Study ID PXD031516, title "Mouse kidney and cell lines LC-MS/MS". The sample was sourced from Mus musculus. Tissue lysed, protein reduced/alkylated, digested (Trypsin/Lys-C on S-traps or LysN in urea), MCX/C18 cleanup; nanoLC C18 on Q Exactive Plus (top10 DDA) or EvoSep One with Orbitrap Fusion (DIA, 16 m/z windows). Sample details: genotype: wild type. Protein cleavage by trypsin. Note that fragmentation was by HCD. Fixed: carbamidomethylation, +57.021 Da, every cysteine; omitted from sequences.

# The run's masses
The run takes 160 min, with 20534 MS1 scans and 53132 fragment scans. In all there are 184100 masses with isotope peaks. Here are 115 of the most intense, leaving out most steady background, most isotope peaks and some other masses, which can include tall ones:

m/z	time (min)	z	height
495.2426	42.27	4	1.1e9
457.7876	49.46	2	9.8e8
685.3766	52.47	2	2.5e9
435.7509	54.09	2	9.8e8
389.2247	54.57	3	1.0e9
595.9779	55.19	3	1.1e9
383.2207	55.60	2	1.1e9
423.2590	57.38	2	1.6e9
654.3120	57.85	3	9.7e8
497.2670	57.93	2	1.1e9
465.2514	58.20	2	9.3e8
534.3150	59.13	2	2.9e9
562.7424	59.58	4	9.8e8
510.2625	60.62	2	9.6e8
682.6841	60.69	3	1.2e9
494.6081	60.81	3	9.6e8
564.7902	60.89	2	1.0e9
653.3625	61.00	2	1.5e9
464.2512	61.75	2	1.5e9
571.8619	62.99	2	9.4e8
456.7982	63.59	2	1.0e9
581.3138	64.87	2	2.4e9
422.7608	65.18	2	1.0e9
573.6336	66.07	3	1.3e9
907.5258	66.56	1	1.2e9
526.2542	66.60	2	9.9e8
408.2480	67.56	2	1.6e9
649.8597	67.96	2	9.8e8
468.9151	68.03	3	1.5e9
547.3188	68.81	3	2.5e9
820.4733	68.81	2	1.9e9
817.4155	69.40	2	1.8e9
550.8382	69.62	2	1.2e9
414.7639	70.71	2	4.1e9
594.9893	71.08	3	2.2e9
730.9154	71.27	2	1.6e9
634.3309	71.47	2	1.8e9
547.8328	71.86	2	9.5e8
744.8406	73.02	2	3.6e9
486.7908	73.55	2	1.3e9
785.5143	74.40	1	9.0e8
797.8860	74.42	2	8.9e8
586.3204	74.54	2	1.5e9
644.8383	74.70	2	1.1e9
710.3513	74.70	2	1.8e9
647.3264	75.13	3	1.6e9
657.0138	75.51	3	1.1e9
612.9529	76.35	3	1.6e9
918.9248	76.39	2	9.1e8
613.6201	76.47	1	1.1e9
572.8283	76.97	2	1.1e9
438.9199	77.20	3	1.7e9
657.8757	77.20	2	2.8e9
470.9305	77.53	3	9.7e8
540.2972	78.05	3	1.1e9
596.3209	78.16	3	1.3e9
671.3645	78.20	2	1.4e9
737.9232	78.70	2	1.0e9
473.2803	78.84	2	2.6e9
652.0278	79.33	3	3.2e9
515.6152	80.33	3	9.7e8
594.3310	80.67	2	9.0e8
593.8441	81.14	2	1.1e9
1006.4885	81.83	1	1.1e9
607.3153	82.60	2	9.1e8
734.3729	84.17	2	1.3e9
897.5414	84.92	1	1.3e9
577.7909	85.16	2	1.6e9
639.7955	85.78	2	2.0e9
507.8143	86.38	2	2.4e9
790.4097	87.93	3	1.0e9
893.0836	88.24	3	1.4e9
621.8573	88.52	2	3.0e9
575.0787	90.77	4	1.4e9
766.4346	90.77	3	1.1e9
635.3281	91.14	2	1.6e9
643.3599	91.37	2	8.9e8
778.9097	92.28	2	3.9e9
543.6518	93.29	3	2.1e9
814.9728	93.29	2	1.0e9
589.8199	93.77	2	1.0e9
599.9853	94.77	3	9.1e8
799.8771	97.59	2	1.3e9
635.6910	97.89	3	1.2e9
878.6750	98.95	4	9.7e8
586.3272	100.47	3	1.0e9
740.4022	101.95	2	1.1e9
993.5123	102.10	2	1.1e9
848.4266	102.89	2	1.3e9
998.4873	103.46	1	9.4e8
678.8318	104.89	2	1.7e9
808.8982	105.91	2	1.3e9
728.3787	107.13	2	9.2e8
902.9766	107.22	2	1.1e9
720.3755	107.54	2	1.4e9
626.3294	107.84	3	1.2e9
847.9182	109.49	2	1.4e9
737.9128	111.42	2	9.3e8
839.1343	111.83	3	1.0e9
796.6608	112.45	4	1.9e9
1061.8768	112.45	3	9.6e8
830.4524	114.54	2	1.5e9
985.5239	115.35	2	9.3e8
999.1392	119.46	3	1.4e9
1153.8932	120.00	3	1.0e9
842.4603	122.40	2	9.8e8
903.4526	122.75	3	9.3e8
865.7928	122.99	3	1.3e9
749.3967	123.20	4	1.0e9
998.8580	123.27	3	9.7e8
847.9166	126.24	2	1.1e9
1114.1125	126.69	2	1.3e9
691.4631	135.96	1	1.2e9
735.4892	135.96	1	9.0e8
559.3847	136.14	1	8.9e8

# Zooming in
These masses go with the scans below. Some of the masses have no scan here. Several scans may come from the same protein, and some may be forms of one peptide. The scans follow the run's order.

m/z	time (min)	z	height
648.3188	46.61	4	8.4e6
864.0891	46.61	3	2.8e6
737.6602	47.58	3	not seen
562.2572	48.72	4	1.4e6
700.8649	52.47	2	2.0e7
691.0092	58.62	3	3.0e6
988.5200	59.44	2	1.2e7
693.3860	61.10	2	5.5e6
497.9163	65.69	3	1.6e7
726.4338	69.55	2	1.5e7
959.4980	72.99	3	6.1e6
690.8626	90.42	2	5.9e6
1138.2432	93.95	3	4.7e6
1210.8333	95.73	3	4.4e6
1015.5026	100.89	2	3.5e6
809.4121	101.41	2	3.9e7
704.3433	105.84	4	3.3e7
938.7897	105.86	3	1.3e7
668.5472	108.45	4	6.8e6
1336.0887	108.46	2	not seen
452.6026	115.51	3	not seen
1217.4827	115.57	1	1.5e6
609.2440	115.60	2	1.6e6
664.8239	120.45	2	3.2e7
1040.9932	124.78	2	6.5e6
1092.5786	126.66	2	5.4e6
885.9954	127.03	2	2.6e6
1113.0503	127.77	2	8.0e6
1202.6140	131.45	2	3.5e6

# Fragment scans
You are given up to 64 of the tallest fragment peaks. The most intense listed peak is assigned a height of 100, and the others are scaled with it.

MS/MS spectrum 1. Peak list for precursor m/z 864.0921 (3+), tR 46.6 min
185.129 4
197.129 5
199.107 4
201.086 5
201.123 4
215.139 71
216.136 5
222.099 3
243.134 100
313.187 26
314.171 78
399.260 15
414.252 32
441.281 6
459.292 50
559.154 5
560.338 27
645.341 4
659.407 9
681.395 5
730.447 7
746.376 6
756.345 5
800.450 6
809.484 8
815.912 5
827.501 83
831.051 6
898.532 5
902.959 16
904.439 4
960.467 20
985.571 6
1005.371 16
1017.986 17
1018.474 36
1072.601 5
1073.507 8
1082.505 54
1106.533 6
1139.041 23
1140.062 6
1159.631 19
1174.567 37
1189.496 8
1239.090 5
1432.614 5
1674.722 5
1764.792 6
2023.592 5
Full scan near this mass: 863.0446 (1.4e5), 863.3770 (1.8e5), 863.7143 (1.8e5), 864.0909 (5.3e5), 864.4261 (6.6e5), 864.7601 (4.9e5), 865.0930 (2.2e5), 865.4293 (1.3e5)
Peak labels: {"internal AI": 185.129, "internal TP": 199.107, "internal EA": 201.086, "internal VT": 201.123, "a2+": 215.139, "internal SK": 216.136, "b2+": 243.134, "internal PSK": 313.187, "b3+": 314.171, "y8++": 414.252, "y4-H2O+": 441.281, "y4+": 459.292, "y5+": 560.338, "y6+": 659.407, "y7+": 730.447, "y8-H2O+": 809.484, "y8+": 827.501, "y9+": 898.532, "y18++": 902.959, "y19++": 960.467, "y10+": 985.571, "y20++": 1017.986, "y11+": 1072.601, "y21-H2O++": 1073.507, "y21++": 1082.505, "y22++": 1139.041, "y12+": 1159.631, "y23++": 1174.567, "y24++": 1239.090, "b16-H2O+": 1674.722}
Top candidate: LEAIEDDSGRETDSSSAPAVTPSKK [very high, 99%]
Protein: Ubiquitin carboxyl-terminal hydrolase 14 (Usp14, Q9JMA1)

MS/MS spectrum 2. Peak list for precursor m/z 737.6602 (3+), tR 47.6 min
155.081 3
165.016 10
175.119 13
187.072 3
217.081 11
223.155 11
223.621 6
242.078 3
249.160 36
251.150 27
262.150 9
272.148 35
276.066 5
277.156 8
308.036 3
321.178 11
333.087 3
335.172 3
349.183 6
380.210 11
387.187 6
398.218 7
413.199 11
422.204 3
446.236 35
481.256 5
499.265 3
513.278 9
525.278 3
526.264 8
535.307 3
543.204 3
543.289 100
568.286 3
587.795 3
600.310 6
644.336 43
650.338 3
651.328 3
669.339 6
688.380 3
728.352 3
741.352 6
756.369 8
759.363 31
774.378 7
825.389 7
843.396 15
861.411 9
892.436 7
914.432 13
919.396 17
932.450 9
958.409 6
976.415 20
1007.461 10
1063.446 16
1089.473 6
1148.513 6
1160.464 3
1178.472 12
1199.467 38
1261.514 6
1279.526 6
Peak labels: {"y1+": 175.119, "internal TD": 217.081, "a2+": 223.155, "y4++": 223.621, "b2+": 251.150, "y2+": 262.150, "y5++": 272.148, "internal CD": 276.066, "internal GCD": 333.087, "b6-H2O++": 335.172, "y3+": 349.183, "b3-H2O+": 380.210, "b3+": 398.218, "b8-H2O++": 422.204, "y4+": 446.236, "b4-H2O+": 481.256, "b4+": 499.265, "y5-H2O+": 525.278, "y5-NH3+": 526.264, "y5+": 543.289, "b5-H2O+": 568.286, "y6+": 644.336, "b6-H2O+": 669.339, "y7-H2O+": 741.352, "b7-H2O+": 756.369, "y7+": 759.363, "b7+": 774.378, "b8-H2O+": 843.396, "b8+": 861.411, "b9-H2O+": 914.432, "y8+": 919.396, "b9+": 932.450, "y9-H2O+": 958.409, "y9+": 976.415, "y10+": 1063.446, "b11+": 1148.513, "y11-H2O+": 1160.464, "y11+": 1178.472, "y12-H2O+": 1261.514, "y12+": 1279.526}
Top candidate: HLFTSTSSATDSGCDTPPSSR [very high, 99%]
Protein: Solute carrier organic anion transporter family member 4A1 (Slco4a1, Q8K078)

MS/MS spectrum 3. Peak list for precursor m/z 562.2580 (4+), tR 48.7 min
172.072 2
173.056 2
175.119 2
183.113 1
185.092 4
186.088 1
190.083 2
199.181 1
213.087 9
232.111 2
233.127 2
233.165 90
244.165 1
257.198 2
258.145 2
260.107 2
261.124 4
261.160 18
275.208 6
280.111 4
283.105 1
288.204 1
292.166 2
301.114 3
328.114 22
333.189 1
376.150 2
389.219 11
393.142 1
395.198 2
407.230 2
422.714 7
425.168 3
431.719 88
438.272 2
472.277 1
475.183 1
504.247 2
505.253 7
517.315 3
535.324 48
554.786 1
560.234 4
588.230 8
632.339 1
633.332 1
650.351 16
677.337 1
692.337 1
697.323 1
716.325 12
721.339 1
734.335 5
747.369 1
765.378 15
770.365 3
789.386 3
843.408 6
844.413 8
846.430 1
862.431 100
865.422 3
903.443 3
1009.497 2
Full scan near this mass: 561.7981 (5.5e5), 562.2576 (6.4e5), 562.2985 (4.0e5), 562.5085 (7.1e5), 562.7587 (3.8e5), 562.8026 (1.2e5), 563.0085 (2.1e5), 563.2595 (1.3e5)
Peak labels: {"b2+": 173.056, "y2-H2O+": 258.145, "b3-H2O+": 283.105, "b3+": 301.114, "y4+": 472.277, "y9++": 554.786, "y13++": 770.365, "y7+": 843.408}
Top candidate: N[+0.9840]GQVCFSTQDHKPCNPVEK [low, 60%]; else NGQVCFSTQDHKPCNPVEK with an M+1 precursor [very low, 10%]; else another sequence or form [very low, 30%]
The 1 Da shift has two readings: isotope or deamidation.
Protein: Protein phosphatase 1B (Ppm1b, P36993), if the peptide is right

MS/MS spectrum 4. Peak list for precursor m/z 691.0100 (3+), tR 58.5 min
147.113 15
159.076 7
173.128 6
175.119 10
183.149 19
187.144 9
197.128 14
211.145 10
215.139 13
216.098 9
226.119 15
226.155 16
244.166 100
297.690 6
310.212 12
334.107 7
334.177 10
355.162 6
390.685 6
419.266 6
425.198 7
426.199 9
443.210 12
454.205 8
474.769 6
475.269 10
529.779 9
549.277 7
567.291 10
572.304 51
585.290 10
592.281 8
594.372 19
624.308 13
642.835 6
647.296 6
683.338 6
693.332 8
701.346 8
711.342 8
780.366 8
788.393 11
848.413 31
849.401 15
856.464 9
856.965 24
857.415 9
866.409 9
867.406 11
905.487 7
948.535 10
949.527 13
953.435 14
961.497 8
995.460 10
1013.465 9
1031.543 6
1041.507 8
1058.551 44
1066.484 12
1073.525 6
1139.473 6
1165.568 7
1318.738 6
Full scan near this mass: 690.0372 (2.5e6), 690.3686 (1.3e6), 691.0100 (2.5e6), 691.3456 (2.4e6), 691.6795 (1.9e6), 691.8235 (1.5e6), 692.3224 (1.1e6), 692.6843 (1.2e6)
Peak labels: {"y1+": 147.113, "b2+": 159.076, "internal EPQ": 355.162, "b9-H2O++": 390.685, "internal EPQA": 426.199, "b10++": 443.210, "b5+": 454.205, "y9++": 529.779, "b6-H2O+": 549.277, "b6+": 567.291, "y5+": 572.304, "y10-NH3++": 585.290, "b7+": 624.308, "y6-H2O+": 683.338, "b8-H2O+": 693.332, "y6+": 701.346, "b8+": 711.342, "b9-H2O+": 780.366, "y7+": 848.413, "y8+": 961.497, "b11-H2O+": 995.460, "b11+": 1013.465, "y9+": 1058.551}
Top candidate: SAHGTLGSSSQPLFEPQAEK [very high, 99%]
Protein: Solute carrier organic anion transporter family member 4A1 (Slco4a1, Q8K078)

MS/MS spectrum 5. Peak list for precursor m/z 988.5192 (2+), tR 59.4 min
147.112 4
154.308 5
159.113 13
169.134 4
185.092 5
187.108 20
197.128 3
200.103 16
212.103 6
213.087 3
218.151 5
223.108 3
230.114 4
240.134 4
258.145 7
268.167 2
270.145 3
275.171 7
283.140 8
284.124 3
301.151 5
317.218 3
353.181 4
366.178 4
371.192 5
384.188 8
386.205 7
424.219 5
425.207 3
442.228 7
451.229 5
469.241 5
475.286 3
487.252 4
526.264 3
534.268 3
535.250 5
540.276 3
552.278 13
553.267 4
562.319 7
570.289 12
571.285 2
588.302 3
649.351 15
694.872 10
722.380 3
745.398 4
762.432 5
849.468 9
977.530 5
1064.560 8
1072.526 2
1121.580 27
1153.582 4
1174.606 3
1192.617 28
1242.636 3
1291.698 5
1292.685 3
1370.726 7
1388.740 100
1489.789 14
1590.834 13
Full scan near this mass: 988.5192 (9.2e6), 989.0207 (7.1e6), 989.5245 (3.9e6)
Peak labels: {"y1+": 147.112, "a2+": 159.113, "internal PV-CO": 169.134, "b2+": 187.108, "internal PV": 197.128, "internal AQ": 200.103, "internal QT-H2O": 212.103, "y2+": 218.151, "internal QT": 230.114, "b3-H2O+": 240.134, "b3+": 258.145, "internal PVA": 268.167, "internal AQT-H2O": 283.140, "internal AQT": 301.151, "y3+": 317.218, "b4+": 386.205, "b5-H2O+": 469.241, "y5+": 475.286, "b5+": 487.252, "internal PVAGSQ": 540.276, "y6+": 562.319, "b6-H2O+": 570.289, "b6+": 588.302, "y7+": 649.351, "y15++": 694.872, "y16++": 745.398, "y8+": 762.432, "y9+": 849.468, "y10+": 977.530, "y11+": 1064.560, "y12+": 1121.580, "y13-H2O+": 1174.606, "y13+": 1192.617, "y14+": 1291.698, "y15-H2O+": 1370.726, "y15+": 1388.740, "y16+": 1489.789, "y17+": 1590.834}
Top candidate: SVAQTTPVAGSQSLSSGTVAK [moderate, 75%]; else another sequence or form [very low, 25%]

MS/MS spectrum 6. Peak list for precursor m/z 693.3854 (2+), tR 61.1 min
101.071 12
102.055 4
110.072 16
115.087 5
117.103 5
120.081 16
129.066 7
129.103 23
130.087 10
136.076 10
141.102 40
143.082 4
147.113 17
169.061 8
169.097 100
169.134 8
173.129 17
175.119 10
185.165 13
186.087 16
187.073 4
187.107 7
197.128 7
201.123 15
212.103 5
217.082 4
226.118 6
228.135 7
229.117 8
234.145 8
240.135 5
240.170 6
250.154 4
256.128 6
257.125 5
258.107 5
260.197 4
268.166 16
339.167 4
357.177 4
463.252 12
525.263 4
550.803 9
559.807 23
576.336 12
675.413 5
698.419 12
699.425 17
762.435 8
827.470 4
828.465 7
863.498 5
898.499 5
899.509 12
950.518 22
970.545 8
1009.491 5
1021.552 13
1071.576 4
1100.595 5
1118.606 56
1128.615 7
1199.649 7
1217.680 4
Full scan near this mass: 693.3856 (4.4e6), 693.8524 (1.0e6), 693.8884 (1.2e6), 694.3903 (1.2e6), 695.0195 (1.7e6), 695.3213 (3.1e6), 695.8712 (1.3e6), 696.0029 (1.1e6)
Peak labels: {"y1-H2O+": 129.103, "y1-NH3+": 130.087, "a2+": 141.102, "y1+": 147.113, "b2+": 169.097, "internal PV-CO": 169.134, "internal SV": 187.107, "internal PV": 197.128, "y2+": 234.145, "a3+": 240.170, "b3-H2O+": 250.154, "internal PAS": 256.128, "b3+": 268.166, "internal PAST": 357.177, "y5+": 463.252, "y12-H2O++": 550.803, "y12++": 559.807, "y6+": 576.336, "y8+": 762.435, "y10+": 950.518, "y11+": 1021.552, "y12-H2O+": 1100.595, "y12+": 1118.606, "y13+": 1217.680}
Top candidate: APVPASTSVLGTASK [very high, 99%]
Protein: E3 ubiquitin-protein ligase CBL (Cbl, P22682)

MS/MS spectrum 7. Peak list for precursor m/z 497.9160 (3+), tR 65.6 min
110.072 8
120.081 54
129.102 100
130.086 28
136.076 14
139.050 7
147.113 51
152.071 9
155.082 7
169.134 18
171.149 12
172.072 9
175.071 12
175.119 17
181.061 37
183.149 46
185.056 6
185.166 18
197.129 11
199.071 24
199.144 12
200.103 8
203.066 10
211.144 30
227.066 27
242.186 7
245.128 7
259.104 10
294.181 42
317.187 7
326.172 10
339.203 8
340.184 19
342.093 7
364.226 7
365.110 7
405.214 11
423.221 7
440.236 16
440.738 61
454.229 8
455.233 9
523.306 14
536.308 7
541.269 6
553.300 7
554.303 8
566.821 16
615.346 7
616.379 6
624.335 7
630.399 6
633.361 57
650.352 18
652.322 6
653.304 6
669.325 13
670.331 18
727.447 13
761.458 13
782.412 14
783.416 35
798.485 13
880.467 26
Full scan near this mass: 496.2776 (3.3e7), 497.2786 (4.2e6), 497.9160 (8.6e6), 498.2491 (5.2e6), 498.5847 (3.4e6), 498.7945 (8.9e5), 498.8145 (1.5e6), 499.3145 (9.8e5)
Peak labels: {"immonium F": 120.081, "y1-H2O+": 129.102, "y1-NH3+": 130.086, "y1+": 147.113, "b2-H2O+": 227.066, "internal SGN": 259.104, "y2+": 294.181, "y5++": 317.187, "internal PLE": 340.184, "b3-H2O+": 342.093, "y3-H2O+": 405.214, "y3+": 423.221, "y9++": 523.306, "y4+": 536.308, "y10++": 566.821, "y5-H2O+": 615.346, "y11++": 624.335, "y5+": 633.361, "y6+": 761.458}
Top candidate: EDDSGNLKPLEFK [very high, 99%]
Protein: CD2-associated protein (Cd2ap, Q9JLQ0)

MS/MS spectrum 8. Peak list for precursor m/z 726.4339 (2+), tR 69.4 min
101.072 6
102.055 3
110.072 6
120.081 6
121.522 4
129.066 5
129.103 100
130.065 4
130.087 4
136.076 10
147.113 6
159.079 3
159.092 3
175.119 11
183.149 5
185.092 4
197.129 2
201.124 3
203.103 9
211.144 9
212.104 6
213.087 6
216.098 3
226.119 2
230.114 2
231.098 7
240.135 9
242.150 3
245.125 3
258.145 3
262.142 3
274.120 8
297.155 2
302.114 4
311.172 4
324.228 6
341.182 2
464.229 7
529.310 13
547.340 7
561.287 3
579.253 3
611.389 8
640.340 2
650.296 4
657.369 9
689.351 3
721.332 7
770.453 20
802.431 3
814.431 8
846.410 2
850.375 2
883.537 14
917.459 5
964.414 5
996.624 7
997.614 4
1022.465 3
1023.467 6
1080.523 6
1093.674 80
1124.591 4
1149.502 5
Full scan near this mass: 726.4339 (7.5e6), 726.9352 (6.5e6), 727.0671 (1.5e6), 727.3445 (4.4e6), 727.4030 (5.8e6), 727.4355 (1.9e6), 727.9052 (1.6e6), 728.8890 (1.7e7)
Peak labels: {"immonium Q": 101.072, "immonium E": 102.055, "y1+": 175.119, "a2+": 203.103, "b2-H2O+": 213.087, "b2+": 231.098, "internal LGS-H2O": 240.135, "y2-NH3+": 245.125, "internal LGS": 258.145, "internal PLI": 324.228, "b3-H2O+": 341.182, "y5+": 529.310, "y10++": 547.340, "y11++": 611.389, "y6-NH3+": 640.340, "y6+": 657.369, "y7+": 770.453, "y8+": 883.537, "y9+": 996.624, "y10+": 1093.674}
Top candidate: TEKPLILQPLGSR [very high, 99%]
Protein: CD2-associated protein (Cd2ap, Q9JLQ0)
Probably mixed in: TGSQYDIQDAIDK, charge 2, m/z 727.34; its peaks: y1+ 147.113, y2+ 262.142, y5+ 561.287, y6+ 689.351, y7+ 802.431, y8+ 917.459, y9+ 1080.523

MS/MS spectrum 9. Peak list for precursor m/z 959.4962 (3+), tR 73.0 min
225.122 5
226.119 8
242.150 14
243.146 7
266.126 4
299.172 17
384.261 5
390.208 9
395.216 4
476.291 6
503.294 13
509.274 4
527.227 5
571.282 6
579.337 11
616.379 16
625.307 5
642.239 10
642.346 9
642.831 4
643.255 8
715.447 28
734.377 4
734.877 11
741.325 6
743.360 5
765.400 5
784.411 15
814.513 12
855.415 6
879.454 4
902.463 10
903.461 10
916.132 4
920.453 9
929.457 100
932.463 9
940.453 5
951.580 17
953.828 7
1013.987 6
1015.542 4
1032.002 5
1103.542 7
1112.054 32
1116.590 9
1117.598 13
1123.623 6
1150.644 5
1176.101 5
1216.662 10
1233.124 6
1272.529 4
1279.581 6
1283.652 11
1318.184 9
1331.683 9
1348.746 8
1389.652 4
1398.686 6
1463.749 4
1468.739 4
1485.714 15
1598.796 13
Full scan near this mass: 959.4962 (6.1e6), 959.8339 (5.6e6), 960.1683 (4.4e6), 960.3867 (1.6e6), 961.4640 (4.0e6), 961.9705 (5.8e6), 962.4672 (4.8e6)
Peak labels: {"b2-NH3+": 225.122, "b2+": 242.150, "y4-H2O++": 243.146, "internal HQ": 266.126, "b3+": 299.172, "y3+": 390.208, "y8++": 476.291, "y4+": 503.294, "b5-NH3+": 509.274, "y5+": 616.379, "internal PVYHQ": 625.307, "y6+": 715.447, "y13++": 743.360, "y7+": 814.513, "y15-NH3++": 855.415, "y16++": 932.463, "y8+": 951.580, "precursor-NH3+++": 953.828, "y17++": 1013.987, "b18++": 1032.002, "y19-NH3++": 1103.542, "y19++": 1112.054, "y10+": 1123.623, "b10+": 1150.644, "y20++": 1176.101, "y21++": 1233.124, "y11+": 1283.652, "y23++": 1318.184, "y12+": 1398.686, "y13+": 1485.714, "y14+": 1598.796}
Top candidate: LQGLNKPVYHQLSDCGDHVVIINTR [high, 90%]
Protein: Large ribosomal subunit protein uL13m (Mrpl13, Q9D1P0)

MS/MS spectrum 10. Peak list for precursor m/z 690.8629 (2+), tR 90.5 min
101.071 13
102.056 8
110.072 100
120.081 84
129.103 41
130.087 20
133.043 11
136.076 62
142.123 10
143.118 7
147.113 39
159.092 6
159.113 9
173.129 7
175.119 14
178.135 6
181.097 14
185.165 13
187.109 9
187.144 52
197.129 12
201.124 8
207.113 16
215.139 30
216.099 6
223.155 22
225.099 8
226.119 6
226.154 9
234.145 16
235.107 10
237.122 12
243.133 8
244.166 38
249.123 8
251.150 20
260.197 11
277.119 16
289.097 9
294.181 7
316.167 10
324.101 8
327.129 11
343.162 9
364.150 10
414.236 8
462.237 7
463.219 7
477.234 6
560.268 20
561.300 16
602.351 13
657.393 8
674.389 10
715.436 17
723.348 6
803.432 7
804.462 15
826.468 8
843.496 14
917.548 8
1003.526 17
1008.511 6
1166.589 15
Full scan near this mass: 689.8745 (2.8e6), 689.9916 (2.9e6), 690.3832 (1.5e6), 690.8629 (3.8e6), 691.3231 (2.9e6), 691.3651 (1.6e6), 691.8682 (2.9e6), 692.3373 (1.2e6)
Peak labels: {"immonium Q": 101.071, "y1-H2O+": 129.103, "y1-NH3+": 130.087, "immonium C(cam)": 133.043, "immonium Y": 136.076, "y1+": 147.113, "a2+": 187.144, "b2-H2O+": 197.129, "b2+": 215.139, "y2+": 260.197, "internal IND": 343.162, "y5+": 602.351, "y6+": 715.436, "y7-NH3+": 826.468, "y7+": 843.496, "y8+": 1003.526, "y9+": 1166.589}
Top candidate: LTYCQINDIIK [very high, 99%]
Protein: SKA complex subunit 1 (Ska1, Q9CPV1)

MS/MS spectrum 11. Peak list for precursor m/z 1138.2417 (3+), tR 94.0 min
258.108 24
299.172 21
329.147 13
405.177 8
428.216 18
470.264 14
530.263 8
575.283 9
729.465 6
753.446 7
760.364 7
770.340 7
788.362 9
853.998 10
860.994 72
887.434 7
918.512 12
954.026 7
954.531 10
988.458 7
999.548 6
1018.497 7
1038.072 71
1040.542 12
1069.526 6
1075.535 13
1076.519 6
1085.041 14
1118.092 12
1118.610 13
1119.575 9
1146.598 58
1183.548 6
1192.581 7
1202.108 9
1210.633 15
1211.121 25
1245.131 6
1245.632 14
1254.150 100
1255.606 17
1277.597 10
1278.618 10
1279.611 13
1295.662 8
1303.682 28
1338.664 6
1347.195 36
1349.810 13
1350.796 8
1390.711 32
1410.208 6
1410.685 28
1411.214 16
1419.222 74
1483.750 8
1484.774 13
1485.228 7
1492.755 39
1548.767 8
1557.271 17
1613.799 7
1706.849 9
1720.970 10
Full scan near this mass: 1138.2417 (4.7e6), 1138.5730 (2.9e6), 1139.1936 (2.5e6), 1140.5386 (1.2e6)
Peak labels: {"internal QE": 258.108, "b3+": 299.172, "internal AQE": 329.147, "internal QEF": 405.177, "b4+": 428.216, "b5+": 575.283, "y6+": 729.465, "y13++": 753.446, "b8-H2O+": 788.362, "y15++": 860.994, "b9-H2O+": 887.434, "y16++": 918.512, "y17++": 954.026, "y17++ M+1": 954.531, "y19++": 1038.072, "y20++": 1118.092, "y21++": 1146.598, "y22-NH3++": 1202.108, "y22++": 1210.633, "y23-H2O++": 1245.131, "y23-NH3++": 1245.632, "y23++": 1254.150, "y24++": 1303.682, "y25-NH3++": 1338.664, "y25++": 1347.195, "y12+": 1349.810, "y26++": 1390.711, "y27-H2O++": 1410.208, "y27++": 1419.222, "y28-H2O++": 1483.750, "y28++": 1492.755, "y29-NH3++": 1548.767, "y29++": 1557.271, "y15+": 1720.970}
Top candidate: VAQEFGSSVSQGCPAADSQRPSTVHVLSQLLR with an M+1 precursor [very high, 99%]
Protein: Transcription termination factor 2 (Ttf2, Q5NC05)

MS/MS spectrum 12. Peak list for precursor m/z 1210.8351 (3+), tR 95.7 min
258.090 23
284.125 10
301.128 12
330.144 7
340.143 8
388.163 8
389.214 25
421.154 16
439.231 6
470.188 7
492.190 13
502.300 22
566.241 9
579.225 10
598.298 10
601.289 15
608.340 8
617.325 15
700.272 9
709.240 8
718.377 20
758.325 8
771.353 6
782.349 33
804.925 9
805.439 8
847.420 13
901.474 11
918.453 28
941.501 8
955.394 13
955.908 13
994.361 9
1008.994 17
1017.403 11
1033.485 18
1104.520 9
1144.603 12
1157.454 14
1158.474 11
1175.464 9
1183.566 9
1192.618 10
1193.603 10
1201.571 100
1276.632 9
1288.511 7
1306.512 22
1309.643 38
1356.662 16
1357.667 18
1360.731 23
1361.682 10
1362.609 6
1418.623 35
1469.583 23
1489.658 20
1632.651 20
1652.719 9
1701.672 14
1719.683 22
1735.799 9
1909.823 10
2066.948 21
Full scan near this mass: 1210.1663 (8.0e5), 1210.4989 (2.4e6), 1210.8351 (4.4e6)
Peak labels: {"internal PC": 258.090, "internal PAD": 284.125, "b2+": 301.128, "b3+": 388.163, "y4+": 389.214, "internal PCY": 421.154, "internal PCYA": 492.190, "y5+": 502.300, "b5+": 598.298, "y12++": 601.289, "y6+": 617.325, "internal PCYAGC": 709.240, "y7+": 718.377, "b6+": 758.325, "y8+": 847.420, "y9+": 918.453, "y18++": 955.394, "b9+": 1017.403, "y10+": 1033.485, "y11+": 1104.520, "b11-H2O+": 1157.454, "b11+": 1175.464, "y12-H2O+": 1183.566, "y12+": 1201.571, "b12-H2O+": 1288.511, "b12+": 1306.512, "y14+": 1418.623, "b13+": 1469.583, "y15+": 1489.658, "b14+": 1632.651, "y16+": 1652.719, "b15-H2O+": 1701.672, "b15+": 1719.683, "y18+": 1909.823}
Top candidate: HYSPLCGSDGTMYYSPCYAGCPADAETDLGGQK with an M+2 precursor [very high, 99%]
Protein: Solute carrier organic anion transporter family member 4A1 (Slco4a1, Q8K078)

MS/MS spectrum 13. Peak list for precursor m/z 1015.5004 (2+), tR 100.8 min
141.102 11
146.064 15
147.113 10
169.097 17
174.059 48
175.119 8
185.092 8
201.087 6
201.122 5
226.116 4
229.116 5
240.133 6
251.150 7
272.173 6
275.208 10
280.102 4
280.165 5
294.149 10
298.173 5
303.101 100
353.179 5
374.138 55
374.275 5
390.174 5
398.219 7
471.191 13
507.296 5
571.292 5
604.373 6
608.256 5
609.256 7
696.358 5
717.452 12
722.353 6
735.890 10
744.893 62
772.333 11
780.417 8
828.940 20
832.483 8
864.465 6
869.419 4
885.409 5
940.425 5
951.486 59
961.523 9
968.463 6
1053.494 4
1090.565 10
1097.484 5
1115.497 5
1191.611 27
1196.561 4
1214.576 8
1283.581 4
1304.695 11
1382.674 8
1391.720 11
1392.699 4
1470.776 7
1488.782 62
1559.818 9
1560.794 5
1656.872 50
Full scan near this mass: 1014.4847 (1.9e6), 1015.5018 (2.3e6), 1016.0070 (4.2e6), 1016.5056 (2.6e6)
Peak labels: {"internal AP-CO": 141.102, "a1+": 146.064, "y1+": 147.113, "internal AP": 169.097, "b1+": 174.059, "internal PS": 185.092, "internal EA": 201.087, "internal SL": 201.122, "internal DL": 229.116, "internal APA": 240.133, "y2+": 275.208, "b2+": 303.101, "b3+": 374.138, "y3+": 374.275, "b4+": 471.191, "y5+": 604.373, "y6+": 717.452, "y13-H2O++": 735.890, "y13++": 744.893, "y14++": 780.417, "y15++": 828.940, "y7+": 832.483, "y16++": 864.465, "y8+": 961.523, "y9+": 1090.565, "y10+": 1191.611, "y11+": 1304.695, "y12+": 1391.720, "y13-H2O+": 1470.776, "y13+": 1488.782, "y14+": 1559.818, "y15+": 1656.872}
Top candidate: [+42.0106]-MEAPAPSLTEEDLTEVKK [very high, 99%]
Protein: B-cell lymphoma/leukemia 10 (Bcl10, Q9Z0H7)

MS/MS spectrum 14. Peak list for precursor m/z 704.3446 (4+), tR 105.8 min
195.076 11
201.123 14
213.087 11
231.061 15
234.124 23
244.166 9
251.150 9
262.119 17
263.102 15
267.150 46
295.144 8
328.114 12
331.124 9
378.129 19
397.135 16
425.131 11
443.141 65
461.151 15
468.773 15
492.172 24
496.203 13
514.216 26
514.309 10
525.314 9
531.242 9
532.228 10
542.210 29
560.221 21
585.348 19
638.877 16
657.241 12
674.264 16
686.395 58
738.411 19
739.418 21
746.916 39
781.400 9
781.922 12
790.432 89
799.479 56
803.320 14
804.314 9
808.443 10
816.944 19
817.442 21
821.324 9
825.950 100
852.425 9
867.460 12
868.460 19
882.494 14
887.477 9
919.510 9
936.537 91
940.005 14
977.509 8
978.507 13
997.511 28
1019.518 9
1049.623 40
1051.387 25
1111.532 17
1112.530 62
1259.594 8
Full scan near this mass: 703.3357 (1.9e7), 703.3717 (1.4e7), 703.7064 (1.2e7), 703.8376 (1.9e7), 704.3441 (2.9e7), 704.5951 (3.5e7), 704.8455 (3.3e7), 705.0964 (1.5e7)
Peak labels: {"b2-H2O+": 213.087, "internal DD": 231.061, "internal NF-CO": 234.124, "y2+": 244.166, "internal LH": 251.150, "internal NF": 262.119, "internal FD": 263.102, "b3-H2O+": 328.114, "internal SEN": 331.124, "internal FDD": 378.129, "b4-H2O+": 443.141, "b4+": 461.151, "y8++": 468.773, "internal NFDD": 492.172, "y4+": 514.309, "y9++": 525.314, "a5+": 532.228, "b5-H2O+": 542.210, "b5+": 560.221, "y5+": 585.348, "y11++": 638.877, "b6-NH3+": 657.241, "b6+": 674.264, "y6+": 686.395, "y13++": 746.916, "y14-NH3++": 781.922, "y14++": 790.432, "y7+": 799.479, "b7-H2O+": 803.320, "y15-H2O++": 816.944, "y15-NH3++": 817.442, "y15++": 825.950, "y16++": 882.494, "y8-NH3+": 919.510, "y8+": 936.537, "y17++": 940.005, "y18++": 997.511, "y9+": 1049.623, "b9+": 1051.387}
Top candidate: ETDDVNFDDIASSENLLHLTANRPK [very high, 99%]
Protein: CD2-associated protein (Cd2ap, Q9JLQ0)

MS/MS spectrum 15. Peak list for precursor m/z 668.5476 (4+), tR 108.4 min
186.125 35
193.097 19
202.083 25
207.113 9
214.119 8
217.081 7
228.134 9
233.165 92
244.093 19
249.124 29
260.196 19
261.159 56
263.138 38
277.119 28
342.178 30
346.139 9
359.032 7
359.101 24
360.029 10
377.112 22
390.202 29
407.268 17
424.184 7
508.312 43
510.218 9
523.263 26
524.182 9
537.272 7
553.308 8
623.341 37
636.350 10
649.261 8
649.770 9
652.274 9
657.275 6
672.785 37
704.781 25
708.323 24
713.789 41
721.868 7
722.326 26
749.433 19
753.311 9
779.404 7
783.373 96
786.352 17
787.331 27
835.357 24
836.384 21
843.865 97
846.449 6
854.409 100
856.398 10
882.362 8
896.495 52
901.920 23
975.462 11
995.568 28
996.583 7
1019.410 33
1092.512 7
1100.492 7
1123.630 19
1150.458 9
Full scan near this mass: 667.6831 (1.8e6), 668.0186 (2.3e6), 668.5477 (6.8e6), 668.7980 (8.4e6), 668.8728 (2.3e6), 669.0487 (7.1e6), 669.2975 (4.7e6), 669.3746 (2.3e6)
Peak labels: {"internal DT": 217.081, "internal VQ": 228.134, "a2+": 233.165, "internal QD": 244.093, "internal TF": 249.124, "y2+": 260.196, "b2+": 261.159, "internal FE": 277.119, "internal CDT-H2O": 359.101, "internal CDT": 377.112, "b3+": 390.202, "y3+": 407.268, "internal FEF": 424.184, "y4+": 508.312, "internal CDTF": 524.182, "b4+": 537.272, "y5+": 623.341, "b11++": 672.785, "b12++": 722.326, "y6+": 783.373, "b13++": 786.352, "b14-NH3++": 835.357, "y7-H2O+": 836.384, "b14++": 843.865, "y7+": 854.409, "y9+": 1100.492}
Top candidate: LFEFMHETHDGVQDMACDTFIK [very high, 99%]
Protein: Exportin-1 (Xpo1, Q6P5F9)

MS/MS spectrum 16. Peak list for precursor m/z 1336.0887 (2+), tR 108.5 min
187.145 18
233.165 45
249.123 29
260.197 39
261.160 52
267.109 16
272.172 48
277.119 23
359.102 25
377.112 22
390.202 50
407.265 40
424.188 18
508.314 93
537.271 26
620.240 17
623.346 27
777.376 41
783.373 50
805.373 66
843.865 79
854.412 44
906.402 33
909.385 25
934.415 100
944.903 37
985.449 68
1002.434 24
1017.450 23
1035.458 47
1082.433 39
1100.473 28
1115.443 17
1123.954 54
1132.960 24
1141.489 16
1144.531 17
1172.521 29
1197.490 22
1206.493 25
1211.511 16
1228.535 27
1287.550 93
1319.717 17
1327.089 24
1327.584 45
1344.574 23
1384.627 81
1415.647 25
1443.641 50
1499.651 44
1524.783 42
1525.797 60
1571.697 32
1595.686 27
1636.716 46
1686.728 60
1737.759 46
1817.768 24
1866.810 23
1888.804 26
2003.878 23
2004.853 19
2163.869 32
Same neutral mass as scan 15, in a different charge state and at about the same time. Recurring here: scan 15's b14++, y2+, y3+, y4+, y5+, y6+, y7+ and y9+.
Peak labels: {"a2+": 233.165, "internal TF": 249.123, "y2+": 260.197, "b2+": 261.160, "internal HE": 267.109, "internal FE": 277.119, "internal CDT-H2O": 359.102, "internal CDT": 377.112, "b3+": 390.202, "y3+": 407.265, "internal FEF": 424.188, "y4+": 508.314, "b4+": 537.271, "y5+": 623.346, "a6+": 777.376, "y6+": 783.373, "b6+": 805.373, "b14++": 843.865, "y7+": 854.412, "b15++": 909.385, "b7+": 934.415, "b16++": 944.903, "y8+": 985.449, "y17++": 1002.434, "b8-H2O+": 1017.450, "b8+": 1035.458, "b18++": 1082.433, "y9+": 1100.473, "b19-H2O++": 1123.954, "b19++": 1132.960, "y19++": 1141.489, "a9+": 1144.531, "b9+": 1172.521, "b20-H2O++": 1197.490, "b20++": 1206.493, "y10-NH3+": 1211.511, "y10+": 1228.535, "b10+": 1287.550, "precursor-H2O++": 1327.089, "precursor-H2O++ M+1": 1327.584, "b11+": 1344.574, "y12+": 1384.627, "a12+": 1415.647, "b12+": 1443.641, "y13+": 1499.651, "b13+": 1571.697, "y14+": 1636.716, "b14+": 1686.728, "y15+": 1737.759, "b15+": 1817.768, "y16+": 1866.810, "b16+": 1888.804, "y17+": 2003.878, "b18+": 2163.869}
Top candidate: LFEFMHETHDGVQDMACDTFIK [very high, 99%]
Protein: Exportin-1 (Xpo1, Q6P5F9)

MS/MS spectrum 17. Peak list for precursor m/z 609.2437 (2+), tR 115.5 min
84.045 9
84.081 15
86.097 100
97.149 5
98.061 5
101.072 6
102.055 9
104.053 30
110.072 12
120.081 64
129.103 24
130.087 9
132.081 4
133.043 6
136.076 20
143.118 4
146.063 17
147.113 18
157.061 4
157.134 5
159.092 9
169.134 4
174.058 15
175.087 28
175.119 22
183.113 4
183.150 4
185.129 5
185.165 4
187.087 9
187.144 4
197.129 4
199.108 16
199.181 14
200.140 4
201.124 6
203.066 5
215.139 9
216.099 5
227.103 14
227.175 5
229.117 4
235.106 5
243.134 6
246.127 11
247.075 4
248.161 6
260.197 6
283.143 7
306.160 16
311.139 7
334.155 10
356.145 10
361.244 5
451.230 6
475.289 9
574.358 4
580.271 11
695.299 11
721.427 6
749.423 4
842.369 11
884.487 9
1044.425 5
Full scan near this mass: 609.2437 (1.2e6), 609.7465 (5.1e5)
Peak labels: {"immonium E-H2O": 84.045, "immonium E": 102.055, "immonium M": 104.053, "immonium F": 120.081, "a1+": 146.063, "b1+": 174.058, "y1+": 175.119, "y3+": 451.230, "y4+": 580.271, "y5+": 695.299, "y6+": 842.369, "y8+": 1044.425}
Top candidate: [+42.0106]-MSDFDEFER [very high, 99%]
Protein: Splicing factor U2AF 65 kDa subunit (U2af2, P26369)

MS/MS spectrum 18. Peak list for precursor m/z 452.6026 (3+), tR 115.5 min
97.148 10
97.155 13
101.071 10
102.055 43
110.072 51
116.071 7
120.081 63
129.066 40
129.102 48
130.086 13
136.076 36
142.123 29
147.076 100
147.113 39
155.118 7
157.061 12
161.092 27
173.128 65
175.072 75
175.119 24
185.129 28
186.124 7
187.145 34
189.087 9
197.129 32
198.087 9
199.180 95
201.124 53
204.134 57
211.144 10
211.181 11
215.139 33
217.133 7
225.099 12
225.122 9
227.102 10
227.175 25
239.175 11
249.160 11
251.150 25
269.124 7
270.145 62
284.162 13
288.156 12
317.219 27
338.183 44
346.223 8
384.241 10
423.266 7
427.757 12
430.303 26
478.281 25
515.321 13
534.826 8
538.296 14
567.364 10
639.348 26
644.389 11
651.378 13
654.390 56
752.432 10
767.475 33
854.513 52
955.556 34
Peak labels: {"immonium H": 110.072, "y1-H2O+": 129.102, "y1-NH3+": 130.086, "a2+": 147.076, "y1+": 147.113, "b2-H2O+": 157.061, "internal TS-CO": 161.092, "internal SL-CO": 173.128, "b2+": 175.072, "y2-H2O+": 186.124, "internal LT-CO": 187.145, "internal TS": 189.087, "internal LT-H2O": 197.129, "internal LL-CO": 199.180, "internal SL": 201.124, "y2+": 204.134, "internal LT": 215.139, "internal SH": 225.099, "internal LL": 227.175, "internal HL": 251.150, "b3-H2O+": 270.145, "b3+": 288.156, "y3+": 317.219, "internal LSH": 338.183, "y7++": 384.241, "y8++": 427.757, "y4+": 430.303, "y9++": 478.281, "y10++": 534.826, "y5+": 567.364, "y6+": 654.390, "y7+": 767.475, "y8+": 854.513, "y9+": 955.556}
Top candidate: SSLLTSLSHLLGK [very high, 99%]
Protein: Gasdermin-A2 (Gsdma2, Q32M21) (or a close relative)

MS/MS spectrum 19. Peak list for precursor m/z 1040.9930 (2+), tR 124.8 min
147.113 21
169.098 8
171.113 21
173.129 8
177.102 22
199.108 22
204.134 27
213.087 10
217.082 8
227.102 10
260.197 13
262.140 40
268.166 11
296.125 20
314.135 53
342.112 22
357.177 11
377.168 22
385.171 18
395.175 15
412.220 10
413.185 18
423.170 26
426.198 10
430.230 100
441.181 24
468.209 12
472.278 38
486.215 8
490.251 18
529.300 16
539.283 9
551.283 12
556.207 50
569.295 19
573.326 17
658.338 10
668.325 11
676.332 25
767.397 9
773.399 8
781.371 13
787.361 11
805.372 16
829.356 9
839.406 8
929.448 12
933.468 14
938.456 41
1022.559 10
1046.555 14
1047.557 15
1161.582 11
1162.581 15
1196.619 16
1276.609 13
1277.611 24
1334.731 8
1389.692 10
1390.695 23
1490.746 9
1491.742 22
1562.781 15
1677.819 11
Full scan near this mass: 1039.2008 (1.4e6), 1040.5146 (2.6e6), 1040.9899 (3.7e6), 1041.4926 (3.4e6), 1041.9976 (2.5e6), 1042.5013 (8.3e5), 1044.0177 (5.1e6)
Peak labels: none made
Top candidate: not identified

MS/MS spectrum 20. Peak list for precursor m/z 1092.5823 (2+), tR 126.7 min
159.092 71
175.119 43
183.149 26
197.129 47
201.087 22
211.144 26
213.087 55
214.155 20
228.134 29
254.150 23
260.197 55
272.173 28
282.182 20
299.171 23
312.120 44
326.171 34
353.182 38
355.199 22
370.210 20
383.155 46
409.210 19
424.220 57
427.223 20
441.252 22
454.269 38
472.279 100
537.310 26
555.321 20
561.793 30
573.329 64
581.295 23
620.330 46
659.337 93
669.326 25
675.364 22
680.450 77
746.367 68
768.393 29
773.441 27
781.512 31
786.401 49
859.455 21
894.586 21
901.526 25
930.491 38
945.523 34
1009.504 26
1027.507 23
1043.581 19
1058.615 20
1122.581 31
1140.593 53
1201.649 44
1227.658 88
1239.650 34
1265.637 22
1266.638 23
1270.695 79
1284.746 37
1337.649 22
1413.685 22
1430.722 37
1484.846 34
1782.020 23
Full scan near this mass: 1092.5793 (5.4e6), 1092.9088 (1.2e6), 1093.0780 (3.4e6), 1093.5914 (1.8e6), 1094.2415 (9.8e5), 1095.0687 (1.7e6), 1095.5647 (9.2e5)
Peak labels: {"a2+": 214.155, "b3-NH3+": 353.182, "b3+": 370.210, "b4-NH3+": 424.220, "internal LSPE": 427.223, "b4+": 441.252, "b5-NH3+": 537.310, "y6+": 659.337, "y7+": 746.367, "y8+": 859.455, "y9+": 930.491, "y10+": 1043.581, "b11-H2O+": 1122.581, "b11+": 1140.593, "y12+": 1201.649}
Top candidate: QIQALEDALSALALSPEQGTK with an M+1 precursor [high, 90%]
Protein: Transcription termination factor 2 (Ttf2, Q5NC05)

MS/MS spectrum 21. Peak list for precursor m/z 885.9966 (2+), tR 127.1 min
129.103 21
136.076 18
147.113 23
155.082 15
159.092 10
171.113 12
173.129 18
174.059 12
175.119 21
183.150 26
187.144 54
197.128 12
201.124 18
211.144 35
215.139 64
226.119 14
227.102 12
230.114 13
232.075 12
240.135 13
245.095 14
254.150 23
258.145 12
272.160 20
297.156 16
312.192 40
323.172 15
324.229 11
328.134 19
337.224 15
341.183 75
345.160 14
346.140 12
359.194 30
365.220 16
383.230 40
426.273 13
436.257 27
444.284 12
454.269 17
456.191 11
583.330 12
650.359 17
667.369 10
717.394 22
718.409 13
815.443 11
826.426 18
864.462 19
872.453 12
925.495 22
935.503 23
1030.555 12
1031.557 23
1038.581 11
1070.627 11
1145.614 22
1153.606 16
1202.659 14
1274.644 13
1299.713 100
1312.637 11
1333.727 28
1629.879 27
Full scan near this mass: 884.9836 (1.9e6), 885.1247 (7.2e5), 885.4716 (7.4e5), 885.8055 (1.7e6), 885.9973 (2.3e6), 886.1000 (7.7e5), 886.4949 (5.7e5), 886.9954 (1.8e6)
Peak labels: {"y1-H2O+": 129.103, "y1+": 147.113, "internal PG": 155.082, "immonium W": 159.092, "internal LG": 171.113, "internal SI-CO": 173.129, "internal IP-CO": 183.150, "a2+": 187.144, "b2-H2O+": 197.128, "internal SI": 201.124, "internal IP": 211.144, "b2+": 215.139, "internal LGS-H2O": 240.135, "b3-H2O+": 254.150, "internal LGS": 258.145, "b3+": 272.160, "b4-H2O+": 341.183, "b4+": 359.194, "internal IPGP": 365.220, "internal PGPIA": 436.257, "b5-H2O+": 454.269, "y12++": 650.359, "y6+": 717.394, "y7+": 864.462, "y8+": 935.503, "y9-NH3+": 1031.557, "y11+": 1202.659, "y12+": 1299.713}
Top candidate: TLGSIPGPIAFGWVIDK [very high, 99%]
Protein: Solute carrier organic anion transporter family member 4A1 (Slco4a1, Q8K078)

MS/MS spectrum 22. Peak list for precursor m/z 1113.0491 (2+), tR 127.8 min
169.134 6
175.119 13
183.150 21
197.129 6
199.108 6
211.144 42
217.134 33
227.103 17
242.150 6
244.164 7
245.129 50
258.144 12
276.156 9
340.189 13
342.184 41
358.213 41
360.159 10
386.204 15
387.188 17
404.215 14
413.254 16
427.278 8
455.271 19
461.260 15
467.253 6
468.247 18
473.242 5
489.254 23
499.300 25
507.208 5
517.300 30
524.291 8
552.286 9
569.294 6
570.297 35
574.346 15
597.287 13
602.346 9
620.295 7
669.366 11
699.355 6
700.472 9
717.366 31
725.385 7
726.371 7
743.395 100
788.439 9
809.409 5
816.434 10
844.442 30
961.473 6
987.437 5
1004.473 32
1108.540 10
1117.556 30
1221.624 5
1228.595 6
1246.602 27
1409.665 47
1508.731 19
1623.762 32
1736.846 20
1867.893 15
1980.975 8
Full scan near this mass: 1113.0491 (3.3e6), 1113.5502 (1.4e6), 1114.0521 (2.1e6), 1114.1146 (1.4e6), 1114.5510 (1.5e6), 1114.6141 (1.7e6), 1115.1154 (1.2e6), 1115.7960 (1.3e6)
Peak labels: {"internal PL-CO": 183.150, "internal TP": 199.108, "internal PL": 211.144, "a2+": 217.134, "internal PE": 227.103, "internal LQ": 242.150, "b2+": 245.129, "y2-H2O+": 258.144, "y2+": 276.156, "internal PEL": 340.189, "internal PLM": 342.184, "b3+": 358.213, "internal MLD": 360.159, "y3-H2O+": 386.204, "y3-NH3+": 387.188, "y3+": 404.215, "internal PLML": 455.271, "a4+": 461.260, "internal PELQ": 468.247, "internal LMLD": 473.242, "b4+": 489.254, "internal DVYE": 507.208, "y4+": 517.300, "internal PLMLD": 570.297, "internal PELQE": 597.287, "internal PLMLDV": 669.366, "b6-H2O+": 699.355, "b6+": 717.366, "y6-H2O+": 725.385, "y6-NH3+": 726.371, "y6+": 743.395, "a7+": 788.439, "b7+": 816.434, "y7+": 844.442, "y8+": 1004.473, "b9+": 1108.540, "y9+": 1117.556, "b10+": 1221.624, "y10-H2O+": 1228.595, "y10+": 1246.602, "y11+": 1409.665, "y12+": 1508.731, "y13+": 1623.762, "y14+": 1736.846, "y15+": 1867.893, "y16+": 1980.975}
Top candidate: FPLMLDVYELCTPELQEK [very high, 99%]
Protein: Ubiquitin carboxyl-terminal hydrolase 14 (Usp14, Q9JMA1)

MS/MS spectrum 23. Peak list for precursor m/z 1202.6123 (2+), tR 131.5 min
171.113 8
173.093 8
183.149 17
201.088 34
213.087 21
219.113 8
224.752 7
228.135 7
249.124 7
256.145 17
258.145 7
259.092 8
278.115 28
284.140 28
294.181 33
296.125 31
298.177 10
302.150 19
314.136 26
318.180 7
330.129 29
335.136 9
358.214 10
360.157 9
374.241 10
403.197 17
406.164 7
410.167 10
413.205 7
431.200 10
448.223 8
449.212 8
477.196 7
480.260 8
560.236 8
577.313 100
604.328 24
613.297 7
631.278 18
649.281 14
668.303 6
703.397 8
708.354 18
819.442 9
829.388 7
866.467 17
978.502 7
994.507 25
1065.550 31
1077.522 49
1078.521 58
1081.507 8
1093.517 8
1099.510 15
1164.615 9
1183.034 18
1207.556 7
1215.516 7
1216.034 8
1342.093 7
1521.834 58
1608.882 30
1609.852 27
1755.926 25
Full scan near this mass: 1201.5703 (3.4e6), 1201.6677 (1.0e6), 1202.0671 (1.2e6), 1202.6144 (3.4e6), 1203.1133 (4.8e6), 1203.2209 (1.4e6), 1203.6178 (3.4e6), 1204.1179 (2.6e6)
Peak labels: {"a2+": 173.093, "b2+": 201.088, "y2-NH3+": 258.145, "b3+": 330.129, "internal PFL": 358.214, "y3+": 374.241, "internal AFSP": 403.197, "b4+": 477.196, "b5-H2O+": 560.236, "y5+": 604.328, "b6-H2O+": 631.278, "b6+": 649.281, "y6+": 703.397, "y7+": 866.467, "y8+": 994.507, "y9+": 1065.550, "y10+": 1164.615, "y13+": 1521.834, "y14+": 1608.882, "y15+": 1755.926}
Top candidate: AEEFTAFSPFLVAQYVTEVQK [very high, 99%]
Protein: URB2 ribosome biogenesis 2 homolog (S. cerevisiae) (Urb2, E9Q7L1)

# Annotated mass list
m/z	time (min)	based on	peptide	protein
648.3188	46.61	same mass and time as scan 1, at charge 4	LEAIEDDSGRETDSSSAPAVTPSKK	Usp14
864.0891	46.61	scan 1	LEAIEDDSGRETDSSSAPAVTPSKK	Usp14
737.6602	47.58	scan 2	HLFTSTSSATDSGCDTPPSSR	Slco4a1
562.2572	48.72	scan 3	N[+0.9840]GQVCFSTQDHKPCNPVEK (uncertain)	Ppm1b, if the peptide is right
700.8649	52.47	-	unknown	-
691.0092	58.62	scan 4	SAHGTLGSSSQPLFEPQAEK	Slco4a1
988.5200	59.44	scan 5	SVAQTTPVAGSQSLSSGTVAK (uncertain)	-
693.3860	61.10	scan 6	APVPASTSVLGTASK	Cbl
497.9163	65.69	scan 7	EDDSGNLKPLEFK	Cd2ap
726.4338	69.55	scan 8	TEKPLILQPLGSR	Cd2ap
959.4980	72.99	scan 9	LQGLNKPVYHQLSDCGDHVVIINTR	Mrpl13
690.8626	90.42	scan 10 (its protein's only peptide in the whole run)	LTYCQINDIIK	Ska1 (rests on one peptide)
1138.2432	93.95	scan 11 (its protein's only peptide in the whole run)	VAQEFGSSVSQGCPAADSQRPSTVHVLSQLLR with an M+1 precursor	Ttf2 (rests on one peptide)
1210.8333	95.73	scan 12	HYSPLCGSDGTMYYSPCYAGCPADAETDLGGQK with an M+2 precursor	Slco4a1
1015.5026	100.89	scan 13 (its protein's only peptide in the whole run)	[+42.0106]-MEAPAPSLTEEDLTEVKK	Bcl10 (rests on one peptide)
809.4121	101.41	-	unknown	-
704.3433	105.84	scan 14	ETDDVNFDDIASSENLLHLTANRPK	Cd2ap
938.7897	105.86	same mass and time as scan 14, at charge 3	ETDDVNFDDIASSENLLHLTANRPK	Cd2ap
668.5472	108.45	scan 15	LFEFMHETHDGVQDMACDTFIK	Xpo1
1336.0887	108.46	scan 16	LFEFMHETHDGVQDMACDTFIK	Xpo1
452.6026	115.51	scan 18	SSLLTSLSHLLGK	Gsdma2 (or a close relative)
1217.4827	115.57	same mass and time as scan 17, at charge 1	[+42.0106]-MSDFDEFER	U2af2
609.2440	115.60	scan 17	[+42.0106]-MSDFDEFER	U2af2
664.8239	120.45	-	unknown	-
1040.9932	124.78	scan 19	unknown	-
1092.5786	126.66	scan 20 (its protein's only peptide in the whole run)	QIQALEDALSALALSPEQGTK with an M+1 precursor	Ttf2 (rests on one peptide)
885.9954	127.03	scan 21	TLGSIPGPIAFGWVIDK	Slco4a1
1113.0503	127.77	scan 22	FPLMLDVYELCTPELQEK	Usp14
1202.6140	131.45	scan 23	AEEFTAFSPFLVAQYVTEVQK	Urb2

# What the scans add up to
- Scans 1 and 22: 2 peptides of Ubiquitin carboxyl-terminal hydrolase 14 (Usp14, Q9JMA1). These scans cover residues 215-239 and 349-366 of its 493 residues.
- Scans 2, 4, 12 and 21: 4 peptides of Solute carrier organic anion transporter family member 4A1 (Slco4a1, Q8K078). These scans cover residues 17-37, 45-64, 516-548 and 626-642 of its 723 residues.
- Scans 7, 8 and 14: 3 peptides of CD2-associated protein (Cd2ap, Q9JLQ0). These scans cover residues 241-253, 471-495 and 524-536 of its 637 residues.
- Scans 11 and 20: 2 peptides of Transcription termination factor 2 (Ttf2, Q5NC05). These scans cover residues 422-442 and 867-898 of its 1138 residues.